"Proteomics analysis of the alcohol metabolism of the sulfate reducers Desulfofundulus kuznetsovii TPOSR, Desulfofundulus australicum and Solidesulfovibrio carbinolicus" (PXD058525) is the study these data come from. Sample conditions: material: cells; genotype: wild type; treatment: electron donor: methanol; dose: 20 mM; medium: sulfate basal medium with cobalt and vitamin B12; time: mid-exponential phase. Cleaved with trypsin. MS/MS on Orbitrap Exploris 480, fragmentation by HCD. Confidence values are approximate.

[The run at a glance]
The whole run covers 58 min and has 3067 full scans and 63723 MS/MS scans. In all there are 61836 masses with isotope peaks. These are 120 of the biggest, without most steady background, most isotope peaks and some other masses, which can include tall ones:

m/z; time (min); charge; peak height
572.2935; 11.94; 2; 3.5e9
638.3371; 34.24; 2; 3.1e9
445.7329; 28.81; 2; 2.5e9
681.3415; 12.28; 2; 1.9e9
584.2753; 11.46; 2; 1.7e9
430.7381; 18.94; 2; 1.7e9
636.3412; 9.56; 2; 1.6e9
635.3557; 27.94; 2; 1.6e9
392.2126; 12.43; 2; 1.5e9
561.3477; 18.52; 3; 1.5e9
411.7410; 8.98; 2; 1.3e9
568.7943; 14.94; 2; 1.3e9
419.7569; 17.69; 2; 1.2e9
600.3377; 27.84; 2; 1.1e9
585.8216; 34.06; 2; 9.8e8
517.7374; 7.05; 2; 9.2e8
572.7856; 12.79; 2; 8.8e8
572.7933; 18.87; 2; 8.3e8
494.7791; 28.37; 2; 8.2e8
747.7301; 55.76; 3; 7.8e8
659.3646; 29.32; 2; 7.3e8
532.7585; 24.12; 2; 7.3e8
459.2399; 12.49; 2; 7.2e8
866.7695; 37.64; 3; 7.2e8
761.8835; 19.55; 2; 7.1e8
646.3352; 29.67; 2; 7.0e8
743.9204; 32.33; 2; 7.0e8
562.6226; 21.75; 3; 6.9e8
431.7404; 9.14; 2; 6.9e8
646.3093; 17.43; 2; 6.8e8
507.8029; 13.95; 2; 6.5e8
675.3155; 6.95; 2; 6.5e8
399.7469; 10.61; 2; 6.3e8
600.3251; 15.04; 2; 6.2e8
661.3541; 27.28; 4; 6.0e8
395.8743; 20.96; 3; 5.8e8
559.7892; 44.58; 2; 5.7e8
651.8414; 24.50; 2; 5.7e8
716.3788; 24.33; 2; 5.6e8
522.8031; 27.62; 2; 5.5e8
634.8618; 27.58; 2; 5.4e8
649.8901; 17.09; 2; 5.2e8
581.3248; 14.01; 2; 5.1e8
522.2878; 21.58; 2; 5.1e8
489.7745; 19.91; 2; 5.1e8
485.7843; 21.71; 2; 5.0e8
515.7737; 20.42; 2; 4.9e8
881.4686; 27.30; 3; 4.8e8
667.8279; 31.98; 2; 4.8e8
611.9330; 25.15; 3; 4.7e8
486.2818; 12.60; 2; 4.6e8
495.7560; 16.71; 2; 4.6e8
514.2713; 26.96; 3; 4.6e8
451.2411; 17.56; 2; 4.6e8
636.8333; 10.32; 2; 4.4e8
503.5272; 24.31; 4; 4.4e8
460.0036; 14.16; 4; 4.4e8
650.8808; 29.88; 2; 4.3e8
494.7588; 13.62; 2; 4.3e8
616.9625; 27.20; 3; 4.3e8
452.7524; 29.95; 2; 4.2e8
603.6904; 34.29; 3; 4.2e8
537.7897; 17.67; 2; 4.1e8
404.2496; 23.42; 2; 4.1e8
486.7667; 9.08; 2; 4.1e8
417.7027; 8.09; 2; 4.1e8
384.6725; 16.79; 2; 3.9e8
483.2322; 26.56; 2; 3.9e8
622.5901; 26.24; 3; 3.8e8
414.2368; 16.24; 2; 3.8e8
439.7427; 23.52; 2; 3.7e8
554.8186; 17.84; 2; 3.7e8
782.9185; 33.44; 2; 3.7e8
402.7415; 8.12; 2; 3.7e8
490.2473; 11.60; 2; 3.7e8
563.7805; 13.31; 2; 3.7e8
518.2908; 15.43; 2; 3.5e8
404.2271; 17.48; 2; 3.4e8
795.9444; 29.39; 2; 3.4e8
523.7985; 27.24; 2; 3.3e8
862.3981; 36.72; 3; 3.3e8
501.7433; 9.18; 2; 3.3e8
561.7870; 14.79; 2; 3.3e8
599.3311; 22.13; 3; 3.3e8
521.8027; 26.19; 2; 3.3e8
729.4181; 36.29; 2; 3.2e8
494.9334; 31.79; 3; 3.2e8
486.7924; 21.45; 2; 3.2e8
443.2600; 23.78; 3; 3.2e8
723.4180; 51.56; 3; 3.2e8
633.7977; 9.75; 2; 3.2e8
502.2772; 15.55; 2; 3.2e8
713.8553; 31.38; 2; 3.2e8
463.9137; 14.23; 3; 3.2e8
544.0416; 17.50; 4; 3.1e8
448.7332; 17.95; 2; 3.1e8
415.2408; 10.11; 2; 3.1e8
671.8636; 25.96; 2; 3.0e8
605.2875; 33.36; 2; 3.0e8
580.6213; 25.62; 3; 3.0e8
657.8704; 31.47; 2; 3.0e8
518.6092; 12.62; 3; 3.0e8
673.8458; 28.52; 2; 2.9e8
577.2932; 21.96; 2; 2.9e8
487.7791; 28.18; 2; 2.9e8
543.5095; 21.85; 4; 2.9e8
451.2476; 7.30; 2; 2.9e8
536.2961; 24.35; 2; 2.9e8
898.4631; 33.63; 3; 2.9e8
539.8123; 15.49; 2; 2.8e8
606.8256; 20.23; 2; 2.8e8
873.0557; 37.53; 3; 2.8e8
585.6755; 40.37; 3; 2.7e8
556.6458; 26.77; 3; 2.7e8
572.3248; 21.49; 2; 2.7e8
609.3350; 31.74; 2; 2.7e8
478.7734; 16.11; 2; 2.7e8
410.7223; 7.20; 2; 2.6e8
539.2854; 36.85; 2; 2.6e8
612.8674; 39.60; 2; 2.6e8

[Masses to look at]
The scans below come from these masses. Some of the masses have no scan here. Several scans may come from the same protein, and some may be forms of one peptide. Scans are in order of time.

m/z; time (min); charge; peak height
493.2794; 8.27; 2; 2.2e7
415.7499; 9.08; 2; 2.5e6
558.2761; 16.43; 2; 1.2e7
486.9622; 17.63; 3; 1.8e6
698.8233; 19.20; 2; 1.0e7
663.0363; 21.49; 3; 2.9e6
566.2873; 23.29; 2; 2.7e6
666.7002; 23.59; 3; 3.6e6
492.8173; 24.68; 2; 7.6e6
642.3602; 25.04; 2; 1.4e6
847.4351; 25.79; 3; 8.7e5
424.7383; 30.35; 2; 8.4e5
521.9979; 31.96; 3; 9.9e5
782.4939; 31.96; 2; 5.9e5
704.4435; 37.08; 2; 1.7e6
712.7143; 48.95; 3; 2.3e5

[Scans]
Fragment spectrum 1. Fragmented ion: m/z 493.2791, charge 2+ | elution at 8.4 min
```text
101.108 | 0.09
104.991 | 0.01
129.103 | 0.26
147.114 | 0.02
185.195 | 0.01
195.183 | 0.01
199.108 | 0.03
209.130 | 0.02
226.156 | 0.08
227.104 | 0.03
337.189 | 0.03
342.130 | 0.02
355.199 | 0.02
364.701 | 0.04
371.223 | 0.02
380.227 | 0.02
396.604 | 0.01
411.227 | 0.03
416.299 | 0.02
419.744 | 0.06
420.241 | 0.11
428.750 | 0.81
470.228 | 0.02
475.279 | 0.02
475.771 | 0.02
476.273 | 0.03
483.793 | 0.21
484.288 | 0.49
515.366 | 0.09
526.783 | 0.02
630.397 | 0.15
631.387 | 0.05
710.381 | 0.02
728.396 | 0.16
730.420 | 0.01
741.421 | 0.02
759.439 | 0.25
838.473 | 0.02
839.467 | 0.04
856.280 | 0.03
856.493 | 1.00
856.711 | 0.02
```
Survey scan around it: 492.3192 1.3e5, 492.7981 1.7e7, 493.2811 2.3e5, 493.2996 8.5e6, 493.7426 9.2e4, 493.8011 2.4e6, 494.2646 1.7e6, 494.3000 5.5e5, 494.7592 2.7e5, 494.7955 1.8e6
Assignments: -
Sequence: unknown

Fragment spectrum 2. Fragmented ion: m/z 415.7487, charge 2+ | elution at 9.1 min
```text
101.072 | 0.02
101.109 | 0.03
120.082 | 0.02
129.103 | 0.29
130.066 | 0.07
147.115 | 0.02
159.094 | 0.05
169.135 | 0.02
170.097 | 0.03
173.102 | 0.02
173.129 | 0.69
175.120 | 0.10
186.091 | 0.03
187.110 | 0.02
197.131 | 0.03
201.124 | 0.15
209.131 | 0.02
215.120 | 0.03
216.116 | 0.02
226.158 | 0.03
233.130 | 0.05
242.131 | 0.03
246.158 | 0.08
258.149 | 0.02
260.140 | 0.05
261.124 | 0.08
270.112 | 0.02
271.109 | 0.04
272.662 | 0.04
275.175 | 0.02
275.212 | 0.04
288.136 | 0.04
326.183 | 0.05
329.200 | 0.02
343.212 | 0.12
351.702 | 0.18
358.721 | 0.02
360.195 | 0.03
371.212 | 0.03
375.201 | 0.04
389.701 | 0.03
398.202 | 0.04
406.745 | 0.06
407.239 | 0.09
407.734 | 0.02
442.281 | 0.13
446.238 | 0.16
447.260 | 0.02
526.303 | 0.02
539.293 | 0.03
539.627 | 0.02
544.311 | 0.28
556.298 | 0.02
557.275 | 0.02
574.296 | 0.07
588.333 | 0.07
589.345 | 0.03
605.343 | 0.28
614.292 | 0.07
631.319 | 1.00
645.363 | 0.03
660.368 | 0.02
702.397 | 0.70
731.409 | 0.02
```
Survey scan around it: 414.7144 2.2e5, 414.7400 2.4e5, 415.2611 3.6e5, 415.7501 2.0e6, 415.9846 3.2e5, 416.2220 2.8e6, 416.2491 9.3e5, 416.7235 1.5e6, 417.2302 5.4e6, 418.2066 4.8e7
Assignments:
175.120,y1+
246.158,y2+
343.212,y3+
442.281,y4+
605.343,y5+
702.397,y6+
351.702,y6++
226.158,b2+
326.183,y3-NH3+
209.131,b2-NH3+
371.212,b3-H2O+
101.109,a1+
406.745,precursor-H2O++
407.239,precursor-NH3++
360.195,int PYV
Sequence: KPYVPAR 0.99
Probable second peptide in the scan: SLGQAEAR [z=2] - b2+ 201.124, b3+ 258.149, y3+ 375.201, y4+ 446.238, y5+ 574.296, y6+ 631.319

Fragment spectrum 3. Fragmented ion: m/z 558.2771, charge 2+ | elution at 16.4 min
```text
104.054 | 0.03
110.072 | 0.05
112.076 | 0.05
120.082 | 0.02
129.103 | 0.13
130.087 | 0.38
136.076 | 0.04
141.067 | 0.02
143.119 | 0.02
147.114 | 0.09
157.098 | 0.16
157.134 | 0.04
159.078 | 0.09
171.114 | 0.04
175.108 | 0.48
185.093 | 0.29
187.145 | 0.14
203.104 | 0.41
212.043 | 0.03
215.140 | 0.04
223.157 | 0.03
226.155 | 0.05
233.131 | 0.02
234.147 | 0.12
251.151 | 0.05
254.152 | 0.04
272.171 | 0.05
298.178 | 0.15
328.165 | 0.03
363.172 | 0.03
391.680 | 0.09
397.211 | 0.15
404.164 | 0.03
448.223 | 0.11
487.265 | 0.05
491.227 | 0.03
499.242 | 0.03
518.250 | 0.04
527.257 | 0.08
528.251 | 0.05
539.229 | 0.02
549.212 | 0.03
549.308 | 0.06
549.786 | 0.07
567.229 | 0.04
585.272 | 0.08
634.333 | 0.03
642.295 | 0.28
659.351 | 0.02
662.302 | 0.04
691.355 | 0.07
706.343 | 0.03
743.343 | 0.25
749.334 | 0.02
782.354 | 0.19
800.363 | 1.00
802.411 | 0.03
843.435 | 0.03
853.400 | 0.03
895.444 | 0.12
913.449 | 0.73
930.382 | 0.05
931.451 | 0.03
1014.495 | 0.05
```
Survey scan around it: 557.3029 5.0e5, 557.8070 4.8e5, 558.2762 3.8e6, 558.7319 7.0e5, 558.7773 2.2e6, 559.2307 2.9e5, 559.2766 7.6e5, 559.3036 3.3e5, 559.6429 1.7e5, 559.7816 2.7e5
Assignments:
147.114,y1+
234.147,y2+
397.211,y3+
528.251,y4+
585.272,y5+
642.295,y6+
743.343,y7+
800.363,y8+
913.449,y9+
1014.495,y10+
203.104,b2+
129.103,y1-H2O+
130.087,y1-NH3+
363.172,y7-H2O++
782.354,y8-H2O+
391.680,y8-H2O++
895.444,y9-H2O+
448.223,y9-H2O++
499.242,y10-NH3++
185.093,b2-H2O+
298.178,b3-H2O+
175.108,a2+
141.067,int GT-H2O
143.119,int LG-CO
159.078,int GT
171.114,int LG
187.145,int TL-CO
215.140,int TL
104.054,M immonium
136.076,Y immonium
Sequence: TTLGTGGMYSK 0.99

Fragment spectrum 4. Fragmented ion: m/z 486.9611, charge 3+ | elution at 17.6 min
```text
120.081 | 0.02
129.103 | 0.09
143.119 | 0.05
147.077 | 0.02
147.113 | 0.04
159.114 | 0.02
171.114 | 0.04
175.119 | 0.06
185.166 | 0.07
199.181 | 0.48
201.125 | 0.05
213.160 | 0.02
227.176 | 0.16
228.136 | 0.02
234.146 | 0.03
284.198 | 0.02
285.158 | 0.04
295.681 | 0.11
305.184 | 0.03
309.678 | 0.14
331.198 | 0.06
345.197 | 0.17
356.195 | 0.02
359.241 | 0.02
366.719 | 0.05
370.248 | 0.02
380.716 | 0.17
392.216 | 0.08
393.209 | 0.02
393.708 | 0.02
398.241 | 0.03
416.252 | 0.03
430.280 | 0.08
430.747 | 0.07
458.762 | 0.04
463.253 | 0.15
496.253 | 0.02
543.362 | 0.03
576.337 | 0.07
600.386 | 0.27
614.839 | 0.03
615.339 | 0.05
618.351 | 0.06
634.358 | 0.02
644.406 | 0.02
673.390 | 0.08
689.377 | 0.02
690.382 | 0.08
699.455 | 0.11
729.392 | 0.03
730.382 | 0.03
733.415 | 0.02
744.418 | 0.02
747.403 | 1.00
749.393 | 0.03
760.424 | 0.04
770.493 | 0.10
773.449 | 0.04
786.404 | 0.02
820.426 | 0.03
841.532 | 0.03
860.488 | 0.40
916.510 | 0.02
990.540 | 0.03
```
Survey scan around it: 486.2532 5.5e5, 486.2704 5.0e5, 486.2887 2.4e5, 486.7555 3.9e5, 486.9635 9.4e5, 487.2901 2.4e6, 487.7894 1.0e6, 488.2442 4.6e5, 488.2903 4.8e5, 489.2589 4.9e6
Assignments:
175.119,y1+
359.241,y3+
430.280,y4+
543.362,y5+
600.386,y6+
699.455,y7+
770.493,y8+
841.532,y9+
673.390,y13++
228.136,b2+
618.351,b5+
309.678,b5++
689.377,b6+
345.197,b6++
760.424,b7+
380.716,b7++
916.510,b9+
458.762,b9++
Sequence: LNRPHAAVGLAAIR 0.99

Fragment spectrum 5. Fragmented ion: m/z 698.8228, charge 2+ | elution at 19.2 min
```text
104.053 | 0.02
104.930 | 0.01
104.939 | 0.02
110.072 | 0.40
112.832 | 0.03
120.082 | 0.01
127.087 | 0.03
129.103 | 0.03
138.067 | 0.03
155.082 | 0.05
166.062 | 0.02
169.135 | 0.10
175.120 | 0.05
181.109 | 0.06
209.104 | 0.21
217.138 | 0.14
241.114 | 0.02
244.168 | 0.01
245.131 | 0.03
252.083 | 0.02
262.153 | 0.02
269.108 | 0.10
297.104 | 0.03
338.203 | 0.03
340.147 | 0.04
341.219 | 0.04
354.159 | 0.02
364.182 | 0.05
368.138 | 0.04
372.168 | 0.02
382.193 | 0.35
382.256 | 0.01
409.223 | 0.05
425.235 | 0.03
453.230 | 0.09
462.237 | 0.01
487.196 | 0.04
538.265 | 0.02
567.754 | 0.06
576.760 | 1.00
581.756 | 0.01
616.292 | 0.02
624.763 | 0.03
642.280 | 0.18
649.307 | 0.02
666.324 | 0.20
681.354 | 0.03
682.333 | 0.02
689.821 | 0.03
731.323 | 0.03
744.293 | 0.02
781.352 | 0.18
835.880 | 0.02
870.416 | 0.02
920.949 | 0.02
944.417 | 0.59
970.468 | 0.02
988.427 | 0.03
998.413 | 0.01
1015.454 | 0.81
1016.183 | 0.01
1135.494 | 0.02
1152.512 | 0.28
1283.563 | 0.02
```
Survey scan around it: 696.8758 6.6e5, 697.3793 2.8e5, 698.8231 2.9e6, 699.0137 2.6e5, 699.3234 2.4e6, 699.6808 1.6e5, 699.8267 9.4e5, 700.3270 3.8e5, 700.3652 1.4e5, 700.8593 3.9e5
Assignments:
175.120,y1+
262.153,y2+
409.223,y3+
538.265,y4+
666.324,y5+
781.352,y6+
944.417,y7+
1015.454,y8+
1152.512,y9+
576.760,y9++
1283.563,y10+
642.280,y10++
245.131,b2+
382.193,b3+
453.230,b4+
616.292,b5+
731.323,b6+
988.427,b8+
1135.494,b9+
567.754,y9-H2O++
364.182,b3-H2O+
217.138,a2+
425.235,a4+
689.821,precursor-H2O++
181.109,int HA-CO
209.104,int HA
241.114,int MH-CO
269.108,int MH
340.147,int MHA
372.168,int HAY
487.196,int HAYD
104.053,M immonium
110.072,H immonium
120.082,F immonium
Sequence: IMHAYDQEFSR 0.99

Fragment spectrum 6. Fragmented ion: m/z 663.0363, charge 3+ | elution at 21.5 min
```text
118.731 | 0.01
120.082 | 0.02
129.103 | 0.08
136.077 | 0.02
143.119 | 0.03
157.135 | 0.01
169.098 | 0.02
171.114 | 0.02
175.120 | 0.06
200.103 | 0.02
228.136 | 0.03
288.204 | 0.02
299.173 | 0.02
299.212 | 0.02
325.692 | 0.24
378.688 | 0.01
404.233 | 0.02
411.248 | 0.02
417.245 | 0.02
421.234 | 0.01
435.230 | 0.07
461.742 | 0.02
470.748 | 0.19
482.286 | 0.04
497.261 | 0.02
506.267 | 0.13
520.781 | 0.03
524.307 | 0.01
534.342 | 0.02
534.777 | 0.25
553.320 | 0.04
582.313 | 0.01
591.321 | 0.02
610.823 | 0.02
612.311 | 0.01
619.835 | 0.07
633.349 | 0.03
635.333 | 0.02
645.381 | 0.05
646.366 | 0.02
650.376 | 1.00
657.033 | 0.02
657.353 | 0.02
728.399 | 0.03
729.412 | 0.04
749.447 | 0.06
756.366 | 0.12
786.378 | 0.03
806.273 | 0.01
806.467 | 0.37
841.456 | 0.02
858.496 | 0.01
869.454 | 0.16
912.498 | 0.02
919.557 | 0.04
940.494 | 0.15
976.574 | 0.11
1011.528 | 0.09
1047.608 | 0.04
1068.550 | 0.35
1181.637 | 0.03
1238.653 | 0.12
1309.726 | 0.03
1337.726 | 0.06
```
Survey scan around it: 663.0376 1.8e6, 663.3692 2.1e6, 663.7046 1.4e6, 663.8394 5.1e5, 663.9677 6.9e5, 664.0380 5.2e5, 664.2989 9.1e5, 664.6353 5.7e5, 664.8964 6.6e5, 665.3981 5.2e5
Assignments:
175.120,y1+
411.248,y3+
482.286,y4+
553.320,y5+
650.376,y6+
325.692,y6++
749.447,y7+
806.467,y8+
919.557,y9+
976.574,y10+
1047.608,y11+
524.307,y11++
612.311,b5+
756.366,b7+
378.688,b7++
869.454,b8+
435.230,b8++
940.494,b9+
470.748,b9++
1011.528,b10+
506.267,b10++
1068.550,b11+
534.777,b11++
1181.637,b12+
591.321,b12++
1238.653,b13+
619.835,b13++
1337.726,b14+
633.349,y6-NH3+
461.742,b9-H2O++
497.261,b10-H2O++
582.313,b12-H2O++
610.823,b13-H2O++
841.456,a8+
912.498,a9+
1309.726,a14+
657.033,precursor-H2O+++
143.119,int GL-CO
169.098,int PA
171.114,int GL
200.103,int AAG
228.136,int GLG
299.173,int AGLG
Sequence: RPQTESGLAAGLGVPAAHVR 0.99

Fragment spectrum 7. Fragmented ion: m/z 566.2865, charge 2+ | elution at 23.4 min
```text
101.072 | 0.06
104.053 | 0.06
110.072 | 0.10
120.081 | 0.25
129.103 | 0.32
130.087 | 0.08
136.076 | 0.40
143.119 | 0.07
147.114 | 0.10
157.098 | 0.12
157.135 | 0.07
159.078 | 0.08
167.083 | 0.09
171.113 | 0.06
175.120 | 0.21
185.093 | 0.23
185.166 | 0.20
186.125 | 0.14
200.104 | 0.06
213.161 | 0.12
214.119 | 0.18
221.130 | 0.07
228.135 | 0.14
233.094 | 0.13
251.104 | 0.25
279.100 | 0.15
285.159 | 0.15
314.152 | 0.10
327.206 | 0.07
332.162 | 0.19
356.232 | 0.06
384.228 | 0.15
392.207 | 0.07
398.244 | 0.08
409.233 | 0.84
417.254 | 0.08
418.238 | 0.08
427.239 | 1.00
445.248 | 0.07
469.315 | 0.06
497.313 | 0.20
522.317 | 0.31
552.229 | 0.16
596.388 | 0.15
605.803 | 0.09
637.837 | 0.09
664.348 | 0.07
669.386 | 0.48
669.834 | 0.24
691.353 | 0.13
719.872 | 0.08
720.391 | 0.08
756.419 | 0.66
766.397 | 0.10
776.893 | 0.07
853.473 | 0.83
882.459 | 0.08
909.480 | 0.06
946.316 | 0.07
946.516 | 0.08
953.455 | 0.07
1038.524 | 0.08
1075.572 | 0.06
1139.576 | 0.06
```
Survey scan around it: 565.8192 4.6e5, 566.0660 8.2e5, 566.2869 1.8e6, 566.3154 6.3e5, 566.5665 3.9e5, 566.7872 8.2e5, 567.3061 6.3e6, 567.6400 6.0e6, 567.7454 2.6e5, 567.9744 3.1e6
Assignments:
175.120,y1+
409.233,y3+
522.317,y4+
669.386,y5+
756.419,y6+
853.473,y7+
427.239,y7++
279.100,b2+
392.207,y3-NH3+
418.238,y7-H2O++
251.104,a2+
157.098,int PS-CO
167.083,int PS-H2O
185.093,int PS
314.152,int PSF-H2O
332.162,int PSF
445.248,int PSFL
110.072,H immonium
120.081,F immonium
136.076,Y immonium
Sequence: YDPSFLPHR 0.99
Probable second peptide in the scan: IVGGVAVINVGAATETEM(+15.99)KEKK [z=4] - y1+ 147.114, b2+ 213.161, b4+ 327.206, b6+ 497.313, y7+ 909.480, y8+ 1038.524

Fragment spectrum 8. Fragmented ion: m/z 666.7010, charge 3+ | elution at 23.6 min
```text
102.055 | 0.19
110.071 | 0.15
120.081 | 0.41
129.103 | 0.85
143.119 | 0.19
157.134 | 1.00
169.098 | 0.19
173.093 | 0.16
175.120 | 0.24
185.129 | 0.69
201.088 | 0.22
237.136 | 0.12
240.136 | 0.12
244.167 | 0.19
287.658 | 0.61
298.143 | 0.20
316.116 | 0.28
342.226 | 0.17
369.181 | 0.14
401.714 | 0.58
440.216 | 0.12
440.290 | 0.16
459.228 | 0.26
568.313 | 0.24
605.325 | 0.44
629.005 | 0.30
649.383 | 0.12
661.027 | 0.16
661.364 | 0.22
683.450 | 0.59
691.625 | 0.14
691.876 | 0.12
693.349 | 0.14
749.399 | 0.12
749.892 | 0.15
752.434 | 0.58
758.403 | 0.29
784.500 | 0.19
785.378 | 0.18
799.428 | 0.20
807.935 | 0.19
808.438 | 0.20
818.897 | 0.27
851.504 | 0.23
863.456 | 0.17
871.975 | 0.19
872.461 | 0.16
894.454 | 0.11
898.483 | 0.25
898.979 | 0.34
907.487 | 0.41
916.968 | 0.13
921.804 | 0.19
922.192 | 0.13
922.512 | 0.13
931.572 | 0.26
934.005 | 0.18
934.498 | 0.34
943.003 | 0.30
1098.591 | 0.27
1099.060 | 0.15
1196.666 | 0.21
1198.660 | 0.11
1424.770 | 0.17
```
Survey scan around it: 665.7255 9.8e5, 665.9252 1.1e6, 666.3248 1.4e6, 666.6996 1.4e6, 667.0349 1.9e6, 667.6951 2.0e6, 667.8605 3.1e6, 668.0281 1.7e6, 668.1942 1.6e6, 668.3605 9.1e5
Assignments:
175.120,y1+
287.658,y4++
401.714,y6++
459.228,y7++
758.403,y12++
807.935,y13++
907.487,y15++
605.325,y15+++
943.003,y16++
629.005,y16+++
185.129,b2+
1196.666,b11+
1424.770,b13+
693.349,y11-NH3++
749.399,y12-H2O++
749.892,y12-NH3++
799.428,y13-NH3++
863.456,y14-NH3++
898.483,y15-H2O++
934.005,y16-H2O++
934.498,y16-NH3++
157.134,a2+
661.027,precursor-NH3+++
102.055,E immonium
661.364,precursor-NH3+++ iso1
808.438,y13++ iso1
898.979,y15-H2O++ iso1
Sequence: IAAQVLLTRDDLDNRER 0.99

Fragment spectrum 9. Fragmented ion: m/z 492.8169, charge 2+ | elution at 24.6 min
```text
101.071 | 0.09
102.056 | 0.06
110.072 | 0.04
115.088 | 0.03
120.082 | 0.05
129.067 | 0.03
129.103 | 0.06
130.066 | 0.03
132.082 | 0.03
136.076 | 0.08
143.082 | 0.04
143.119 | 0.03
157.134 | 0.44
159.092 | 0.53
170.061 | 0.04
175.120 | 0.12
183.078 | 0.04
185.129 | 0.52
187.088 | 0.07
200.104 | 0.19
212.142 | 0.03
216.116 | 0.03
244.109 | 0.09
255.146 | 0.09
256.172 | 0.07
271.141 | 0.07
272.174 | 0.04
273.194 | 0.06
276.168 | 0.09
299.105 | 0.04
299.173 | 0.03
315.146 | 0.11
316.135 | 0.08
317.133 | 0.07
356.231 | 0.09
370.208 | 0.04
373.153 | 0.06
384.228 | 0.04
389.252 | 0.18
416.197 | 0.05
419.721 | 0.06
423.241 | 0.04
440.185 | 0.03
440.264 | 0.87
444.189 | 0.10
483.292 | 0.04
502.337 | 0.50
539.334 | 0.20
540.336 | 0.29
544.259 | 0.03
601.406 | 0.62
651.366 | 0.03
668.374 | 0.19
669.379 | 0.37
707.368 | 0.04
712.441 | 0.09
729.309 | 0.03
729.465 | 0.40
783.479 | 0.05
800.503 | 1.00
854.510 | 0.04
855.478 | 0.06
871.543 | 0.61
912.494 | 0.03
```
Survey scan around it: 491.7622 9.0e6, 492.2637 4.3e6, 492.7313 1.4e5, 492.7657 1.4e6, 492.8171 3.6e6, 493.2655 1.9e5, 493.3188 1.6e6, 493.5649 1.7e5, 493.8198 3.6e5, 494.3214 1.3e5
Assignments:
175.120,y1+
276.168,y2+
389.252,y3+
502.337,y4+
601.406,y5+
729.465,y6+
800.503,y7+
871.543,y8+
185.129,b2+
384.228,b4+
483.292,b5+
712.441,y6-NH3+
356.231,y6-H2O++
783.479,y7-NH3+
854.510,y8-NH3+
157.134,a2+
115.088,int AA-CO
143.082,int AA
200.104,int AQ
271.141,int AAQ
299.173,int AQV
370.208,int AAQV
101.071,Q immonium
Sequence: IAAQVLLTR 0.99
Probable second peptide in the scan: AGWEVPAPR [z=2] - b2+ 129.067, y2+ 272.174, b3+ 315.146, y4+ 440.264, b4+ 444.189, y5+ 539.334, y6+ 668.374

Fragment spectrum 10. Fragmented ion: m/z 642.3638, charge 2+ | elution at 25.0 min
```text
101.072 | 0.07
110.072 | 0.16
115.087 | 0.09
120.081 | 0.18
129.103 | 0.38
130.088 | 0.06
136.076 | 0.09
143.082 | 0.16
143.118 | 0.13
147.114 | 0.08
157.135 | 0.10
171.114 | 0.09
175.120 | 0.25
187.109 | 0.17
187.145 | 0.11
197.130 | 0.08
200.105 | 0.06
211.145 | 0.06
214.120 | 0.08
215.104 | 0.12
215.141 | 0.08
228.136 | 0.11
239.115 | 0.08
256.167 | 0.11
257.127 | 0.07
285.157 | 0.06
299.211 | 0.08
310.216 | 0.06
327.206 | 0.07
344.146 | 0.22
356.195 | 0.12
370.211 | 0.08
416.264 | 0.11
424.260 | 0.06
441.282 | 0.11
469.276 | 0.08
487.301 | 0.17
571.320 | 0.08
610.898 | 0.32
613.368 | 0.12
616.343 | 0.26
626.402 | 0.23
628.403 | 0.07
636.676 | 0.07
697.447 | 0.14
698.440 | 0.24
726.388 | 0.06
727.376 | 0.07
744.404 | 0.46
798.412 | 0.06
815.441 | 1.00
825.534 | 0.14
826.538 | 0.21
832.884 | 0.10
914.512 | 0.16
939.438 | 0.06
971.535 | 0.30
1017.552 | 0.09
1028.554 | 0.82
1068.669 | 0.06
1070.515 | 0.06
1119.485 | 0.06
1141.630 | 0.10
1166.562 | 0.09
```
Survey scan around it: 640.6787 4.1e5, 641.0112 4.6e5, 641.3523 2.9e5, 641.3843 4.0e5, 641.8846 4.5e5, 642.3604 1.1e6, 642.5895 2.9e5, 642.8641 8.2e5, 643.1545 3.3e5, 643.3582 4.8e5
Assignments:
175.120,y1+
416.264,y4+
487.301,y5+
616.343,y6+
744.404,y7+
815.441,y8+
914.512,y9+
971.535,y10+
1028.554,y11+
1141.630,y12+
571.320,y12++
143.082,b2+
256.167,b3+
370.211,b5+
469.276,b6+
726.388,y7-H2O+
727.376,y7-NH3+
798.412,y8-NH3+
115.087,a2+
441.282,a6+
143.118,int LG-CO
171.114,int LG
200.105,int AQ
214.120,int GGV
228.136,int LGG
285.157,int GGVA
327.206,int LGGV
356.195,int GVAQ
101.072,Q immonium
Sequence: AALGGVAQEAGALR 0.99

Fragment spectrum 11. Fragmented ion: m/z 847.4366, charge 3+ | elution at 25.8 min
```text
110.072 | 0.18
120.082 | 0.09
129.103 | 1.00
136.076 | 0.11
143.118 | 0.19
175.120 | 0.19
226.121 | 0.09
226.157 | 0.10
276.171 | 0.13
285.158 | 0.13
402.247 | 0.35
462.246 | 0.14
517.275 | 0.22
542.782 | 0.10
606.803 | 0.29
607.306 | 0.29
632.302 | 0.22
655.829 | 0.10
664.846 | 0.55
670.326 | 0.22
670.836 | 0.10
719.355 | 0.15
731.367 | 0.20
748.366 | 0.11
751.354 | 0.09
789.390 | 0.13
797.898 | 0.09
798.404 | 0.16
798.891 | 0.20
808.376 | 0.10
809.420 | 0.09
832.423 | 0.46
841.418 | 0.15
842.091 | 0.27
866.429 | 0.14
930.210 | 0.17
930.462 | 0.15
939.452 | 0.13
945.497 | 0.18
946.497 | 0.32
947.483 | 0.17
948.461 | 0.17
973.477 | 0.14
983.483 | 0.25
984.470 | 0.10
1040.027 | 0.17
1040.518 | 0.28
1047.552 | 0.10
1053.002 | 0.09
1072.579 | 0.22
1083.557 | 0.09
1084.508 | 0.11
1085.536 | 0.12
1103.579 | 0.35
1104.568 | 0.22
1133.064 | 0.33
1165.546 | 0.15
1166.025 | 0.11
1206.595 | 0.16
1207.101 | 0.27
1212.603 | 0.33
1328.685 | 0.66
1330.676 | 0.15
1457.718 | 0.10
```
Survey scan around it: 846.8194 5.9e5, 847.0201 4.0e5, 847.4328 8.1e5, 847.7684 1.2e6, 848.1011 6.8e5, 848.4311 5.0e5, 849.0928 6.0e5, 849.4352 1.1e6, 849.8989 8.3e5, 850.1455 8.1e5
Assignments:
175.120,y1+
402.247,y4+
517.275,y5+
632.302,y6+
731.367,y7+
832.423,y8+
945.497,y9+
1103.579,y11+
1328.685,y13+
664.846,y13++
1457.718,y14+
797.898,y15++
866.429,y16++
983.483,y18++
1040.027,y19++
1133.064,y20++
1206.595,y21++
276.171,b2+
462.246,b3+
946.497,b7+
1083.557,b8+
1212.603,b9+
606.803,b9++
719.355,b11++
798.404,b13++
607.306,y12-H2O++
655.829,y13-H2O++
939.452,y17-NH3++
789.390,b13-H2O++
841.418,precursor-H2O+++
226.121,int PQ
110.072,H immonium
120.082,F immonium
136.076,Y immonium
1207.101,y21++ iso1
Sequence: KFWLAYHHEPQGTLTVDDGAVR 0.99

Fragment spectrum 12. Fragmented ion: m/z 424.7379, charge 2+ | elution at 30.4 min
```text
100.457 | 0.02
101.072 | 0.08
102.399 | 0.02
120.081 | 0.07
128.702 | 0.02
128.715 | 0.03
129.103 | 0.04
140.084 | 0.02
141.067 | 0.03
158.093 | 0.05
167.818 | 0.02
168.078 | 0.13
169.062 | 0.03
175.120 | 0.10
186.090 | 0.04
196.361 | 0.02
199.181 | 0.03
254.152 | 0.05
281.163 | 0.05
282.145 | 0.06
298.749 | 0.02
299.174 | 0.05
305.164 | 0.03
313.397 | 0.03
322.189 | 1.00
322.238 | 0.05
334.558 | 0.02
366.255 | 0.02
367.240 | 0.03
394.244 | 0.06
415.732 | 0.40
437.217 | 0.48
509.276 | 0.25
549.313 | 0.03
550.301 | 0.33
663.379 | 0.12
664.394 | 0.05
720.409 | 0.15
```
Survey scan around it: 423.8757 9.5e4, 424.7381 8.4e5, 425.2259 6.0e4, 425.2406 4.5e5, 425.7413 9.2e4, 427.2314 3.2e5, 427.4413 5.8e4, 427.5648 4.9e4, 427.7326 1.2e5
Assignments:
175.120,y1+
322.189,y2+
437.217,y3+
550.301,y4+
720.409,y6+
186.090,b2+
299.174,b3+
305.164,y2-NH3+
168.078,b2-H2O+
169.062,b2-NH3+
281.163,b3-H2O+
282.145,b3-NH3+
394.244,b4-H2O+
509.276,b5-H2O+
101.072,a1+
158.093,a2+
415.732,precursor-H2O++
120.081,F immonium
Sequence: QGLLDFR 0.99

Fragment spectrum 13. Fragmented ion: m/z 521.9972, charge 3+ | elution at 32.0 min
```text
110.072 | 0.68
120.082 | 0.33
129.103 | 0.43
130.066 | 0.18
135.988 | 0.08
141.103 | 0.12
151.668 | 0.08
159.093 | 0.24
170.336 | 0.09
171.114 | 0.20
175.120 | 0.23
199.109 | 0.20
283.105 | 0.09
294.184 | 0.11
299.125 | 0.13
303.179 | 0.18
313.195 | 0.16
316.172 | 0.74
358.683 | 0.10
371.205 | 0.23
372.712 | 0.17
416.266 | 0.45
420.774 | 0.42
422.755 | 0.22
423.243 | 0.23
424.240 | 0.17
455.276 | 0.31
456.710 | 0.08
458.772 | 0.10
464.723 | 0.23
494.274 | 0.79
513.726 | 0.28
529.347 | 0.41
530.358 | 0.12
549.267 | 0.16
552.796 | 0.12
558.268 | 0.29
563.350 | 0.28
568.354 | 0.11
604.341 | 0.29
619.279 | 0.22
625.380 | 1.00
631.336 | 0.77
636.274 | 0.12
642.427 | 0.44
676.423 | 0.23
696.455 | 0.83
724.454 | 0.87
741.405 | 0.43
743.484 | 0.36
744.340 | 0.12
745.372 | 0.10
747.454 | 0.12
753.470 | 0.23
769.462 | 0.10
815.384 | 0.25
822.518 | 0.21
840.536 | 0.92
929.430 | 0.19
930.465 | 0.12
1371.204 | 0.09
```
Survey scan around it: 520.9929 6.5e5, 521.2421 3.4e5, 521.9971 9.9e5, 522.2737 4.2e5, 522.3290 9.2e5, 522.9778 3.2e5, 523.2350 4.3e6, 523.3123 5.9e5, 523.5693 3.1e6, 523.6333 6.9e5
Assignments:
175.120,y1+
303.179,y3+
416.266,y4+
529.347,y5+
642.427,y6+
743.484,y7+
840.536,y8+
420.774,y8++
455.276,b4+
568.354,b5+
625.380,b6+
313.195,b6++
724.454,b7+
822.518,y8-H2O+
120.082,b2-NH3++
696.455,a7+
Sequence: RVAQLGVPTLILAGR 0.99

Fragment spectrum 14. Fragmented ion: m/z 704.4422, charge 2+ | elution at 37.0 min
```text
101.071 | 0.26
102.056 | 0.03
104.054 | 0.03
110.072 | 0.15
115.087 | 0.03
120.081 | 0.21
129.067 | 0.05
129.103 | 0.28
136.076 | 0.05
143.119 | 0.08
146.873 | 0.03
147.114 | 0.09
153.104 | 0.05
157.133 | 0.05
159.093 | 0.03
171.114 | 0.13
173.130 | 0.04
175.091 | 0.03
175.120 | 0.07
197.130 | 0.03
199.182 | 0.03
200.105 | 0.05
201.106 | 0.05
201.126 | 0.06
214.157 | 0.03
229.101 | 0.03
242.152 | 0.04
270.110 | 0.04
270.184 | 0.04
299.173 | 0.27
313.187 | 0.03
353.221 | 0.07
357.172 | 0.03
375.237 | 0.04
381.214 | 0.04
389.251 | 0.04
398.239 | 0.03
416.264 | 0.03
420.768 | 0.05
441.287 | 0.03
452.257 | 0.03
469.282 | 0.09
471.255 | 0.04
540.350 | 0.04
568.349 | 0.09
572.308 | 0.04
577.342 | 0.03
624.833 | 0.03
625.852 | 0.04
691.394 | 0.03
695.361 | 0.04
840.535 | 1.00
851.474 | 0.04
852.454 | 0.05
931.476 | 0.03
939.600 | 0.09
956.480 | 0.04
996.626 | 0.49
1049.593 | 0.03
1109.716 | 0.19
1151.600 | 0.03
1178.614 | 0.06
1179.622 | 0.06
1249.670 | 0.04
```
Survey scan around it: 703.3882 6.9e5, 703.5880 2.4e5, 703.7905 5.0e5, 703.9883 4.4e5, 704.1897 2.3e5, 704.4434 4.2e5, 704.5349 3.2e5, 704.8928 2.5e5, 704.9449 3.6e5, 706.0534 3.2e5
Relative to scan 13, the neutral mass is about 156.10 Da lighter. Recurring here: that scan's y1+, y4+, y8+ and y8++. Shifted by that mass: that scan's b4+ to 299.173 (b3+ here), b6+ to 469.282 (b5+ here), b7+ to 568.349 (b6+ here).
Assignments:
175.120,y1+
416.264,y4+
840.535,y8+
420.768,y8++
939.600,y9+
996.626,y10+
1109.716,y11+
171.114,b2+
299.173,b3+
469.282,b5+
568.349,b6+
153.104,b2-H2O+
452.257,b5-NH3+
143.119,a2+
441.287,a5+
540.350,a6+
129.067,int AG
197.130,int VP
200.105,int AQ
214.157,int QL-CO
242.152,int QL
270.184,int LGV
313.187,int AQL
398.239,int QLGV
101.071,Q immonium
Sequence: VAQLGVPTLILAGR 0.99

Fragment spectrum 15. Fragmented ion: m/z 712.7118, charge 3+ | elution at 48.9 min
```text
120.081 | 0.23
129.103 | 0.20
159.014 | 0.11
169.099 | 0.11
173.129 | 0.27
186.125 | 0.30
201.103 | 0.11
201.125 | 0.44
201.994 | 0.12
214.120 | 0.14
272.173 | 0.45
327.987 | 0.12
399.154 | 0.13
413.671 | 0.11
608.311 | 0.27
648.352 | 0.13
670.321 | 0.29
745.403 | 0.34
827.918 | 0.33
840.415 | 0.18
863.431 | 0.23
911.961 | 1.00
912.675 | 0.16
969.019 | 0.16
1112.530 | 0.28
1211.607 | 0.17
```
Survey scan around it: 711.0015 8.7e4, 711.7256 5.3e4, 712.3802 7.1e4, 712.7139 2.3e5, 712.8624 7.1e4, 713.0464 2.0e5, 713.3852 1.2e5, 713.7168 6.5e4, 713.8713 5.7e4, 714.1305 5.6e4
Assignments:
648.352,y6+
745.403,y7+
827.918,y16++
863.431,y17++
911.961,y18++
608.311,y18+++
201.125,b2+
173.129,a2+
169.099,int PA
120.081,F immonium
Sequence: SLLPAGIVDVAGEFPVGSMVR with a sodium ion in place of a proton (+21.982 Da); the site is not settled 0.40

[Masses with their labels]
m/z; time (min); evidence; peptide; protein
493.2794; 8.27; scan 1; unknown; -
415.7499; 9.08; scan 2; KPYVPAR; Radical SAM protein (A0A4P6HJ54)
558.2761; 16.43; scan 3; TTLGTGGMYSK; proB
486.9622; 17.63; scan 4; LNRPHAAVGLAAIR; Radical SAM protein (A0A4P6HJ54)
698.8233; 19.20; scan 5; IMHAYDQEFSR; proB
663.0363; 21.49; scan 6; RPQTESGLAAGLGVPAAHVR; Radical SAM protein (A0A4P6HJ54)
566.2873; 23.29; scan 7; YDPSFLPHR; proB
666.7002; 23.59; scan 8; IAAQVLLTRDDLDNRER; proB
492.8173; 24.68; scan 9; IAAQVLLTR; proB
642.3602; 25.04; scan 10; AALGGVAQEAGALR; Radical SAM protein (A0A4P6HJ54)
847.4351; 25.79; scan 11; KFWLAYHHEPQGTLTVDDGAVR; proB
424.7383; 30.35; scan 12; QGLLDFR; Radical SAM protein (A0A4P6HJ54)
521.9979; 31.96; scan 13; RVAQLGVPTLILAGR; proB
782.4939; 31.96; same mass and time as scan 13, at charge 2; RVAQLGVPTLILAGR; proB
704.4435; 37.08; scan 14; VAQLGVPTLILAGR; proB
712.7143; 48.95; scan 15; SLLPAGIVDVAGEFPVGSMVR, carrying a sodium ion in place of a proton (+21.982 Da) at an undetermined site (only a guess); proB, if the peptide is right

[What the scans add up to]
- Scans 2, 4, 6, 10 and 12: 5 peptides of Radical SAM protein (C3Y92_07695, A0A4P6HJ54, Solidesulfovibrio carbinolicus). These scans cover residues 59-65, 154-174, 240-253 and 282-301 of its 329 residues.
- Scans 3, 5, 7, 8, 9, 11, 13 and 14: 8 peptides of Glutamate 5-kinase (proB, A0A4P6HXC3, Solidesulfovibrio carbinolicus). These scans cover residues 76-84, 95-105, 109-125, 219-229, 235-249 and 278-299 of its 383 residues. Scan 15 may belong here too.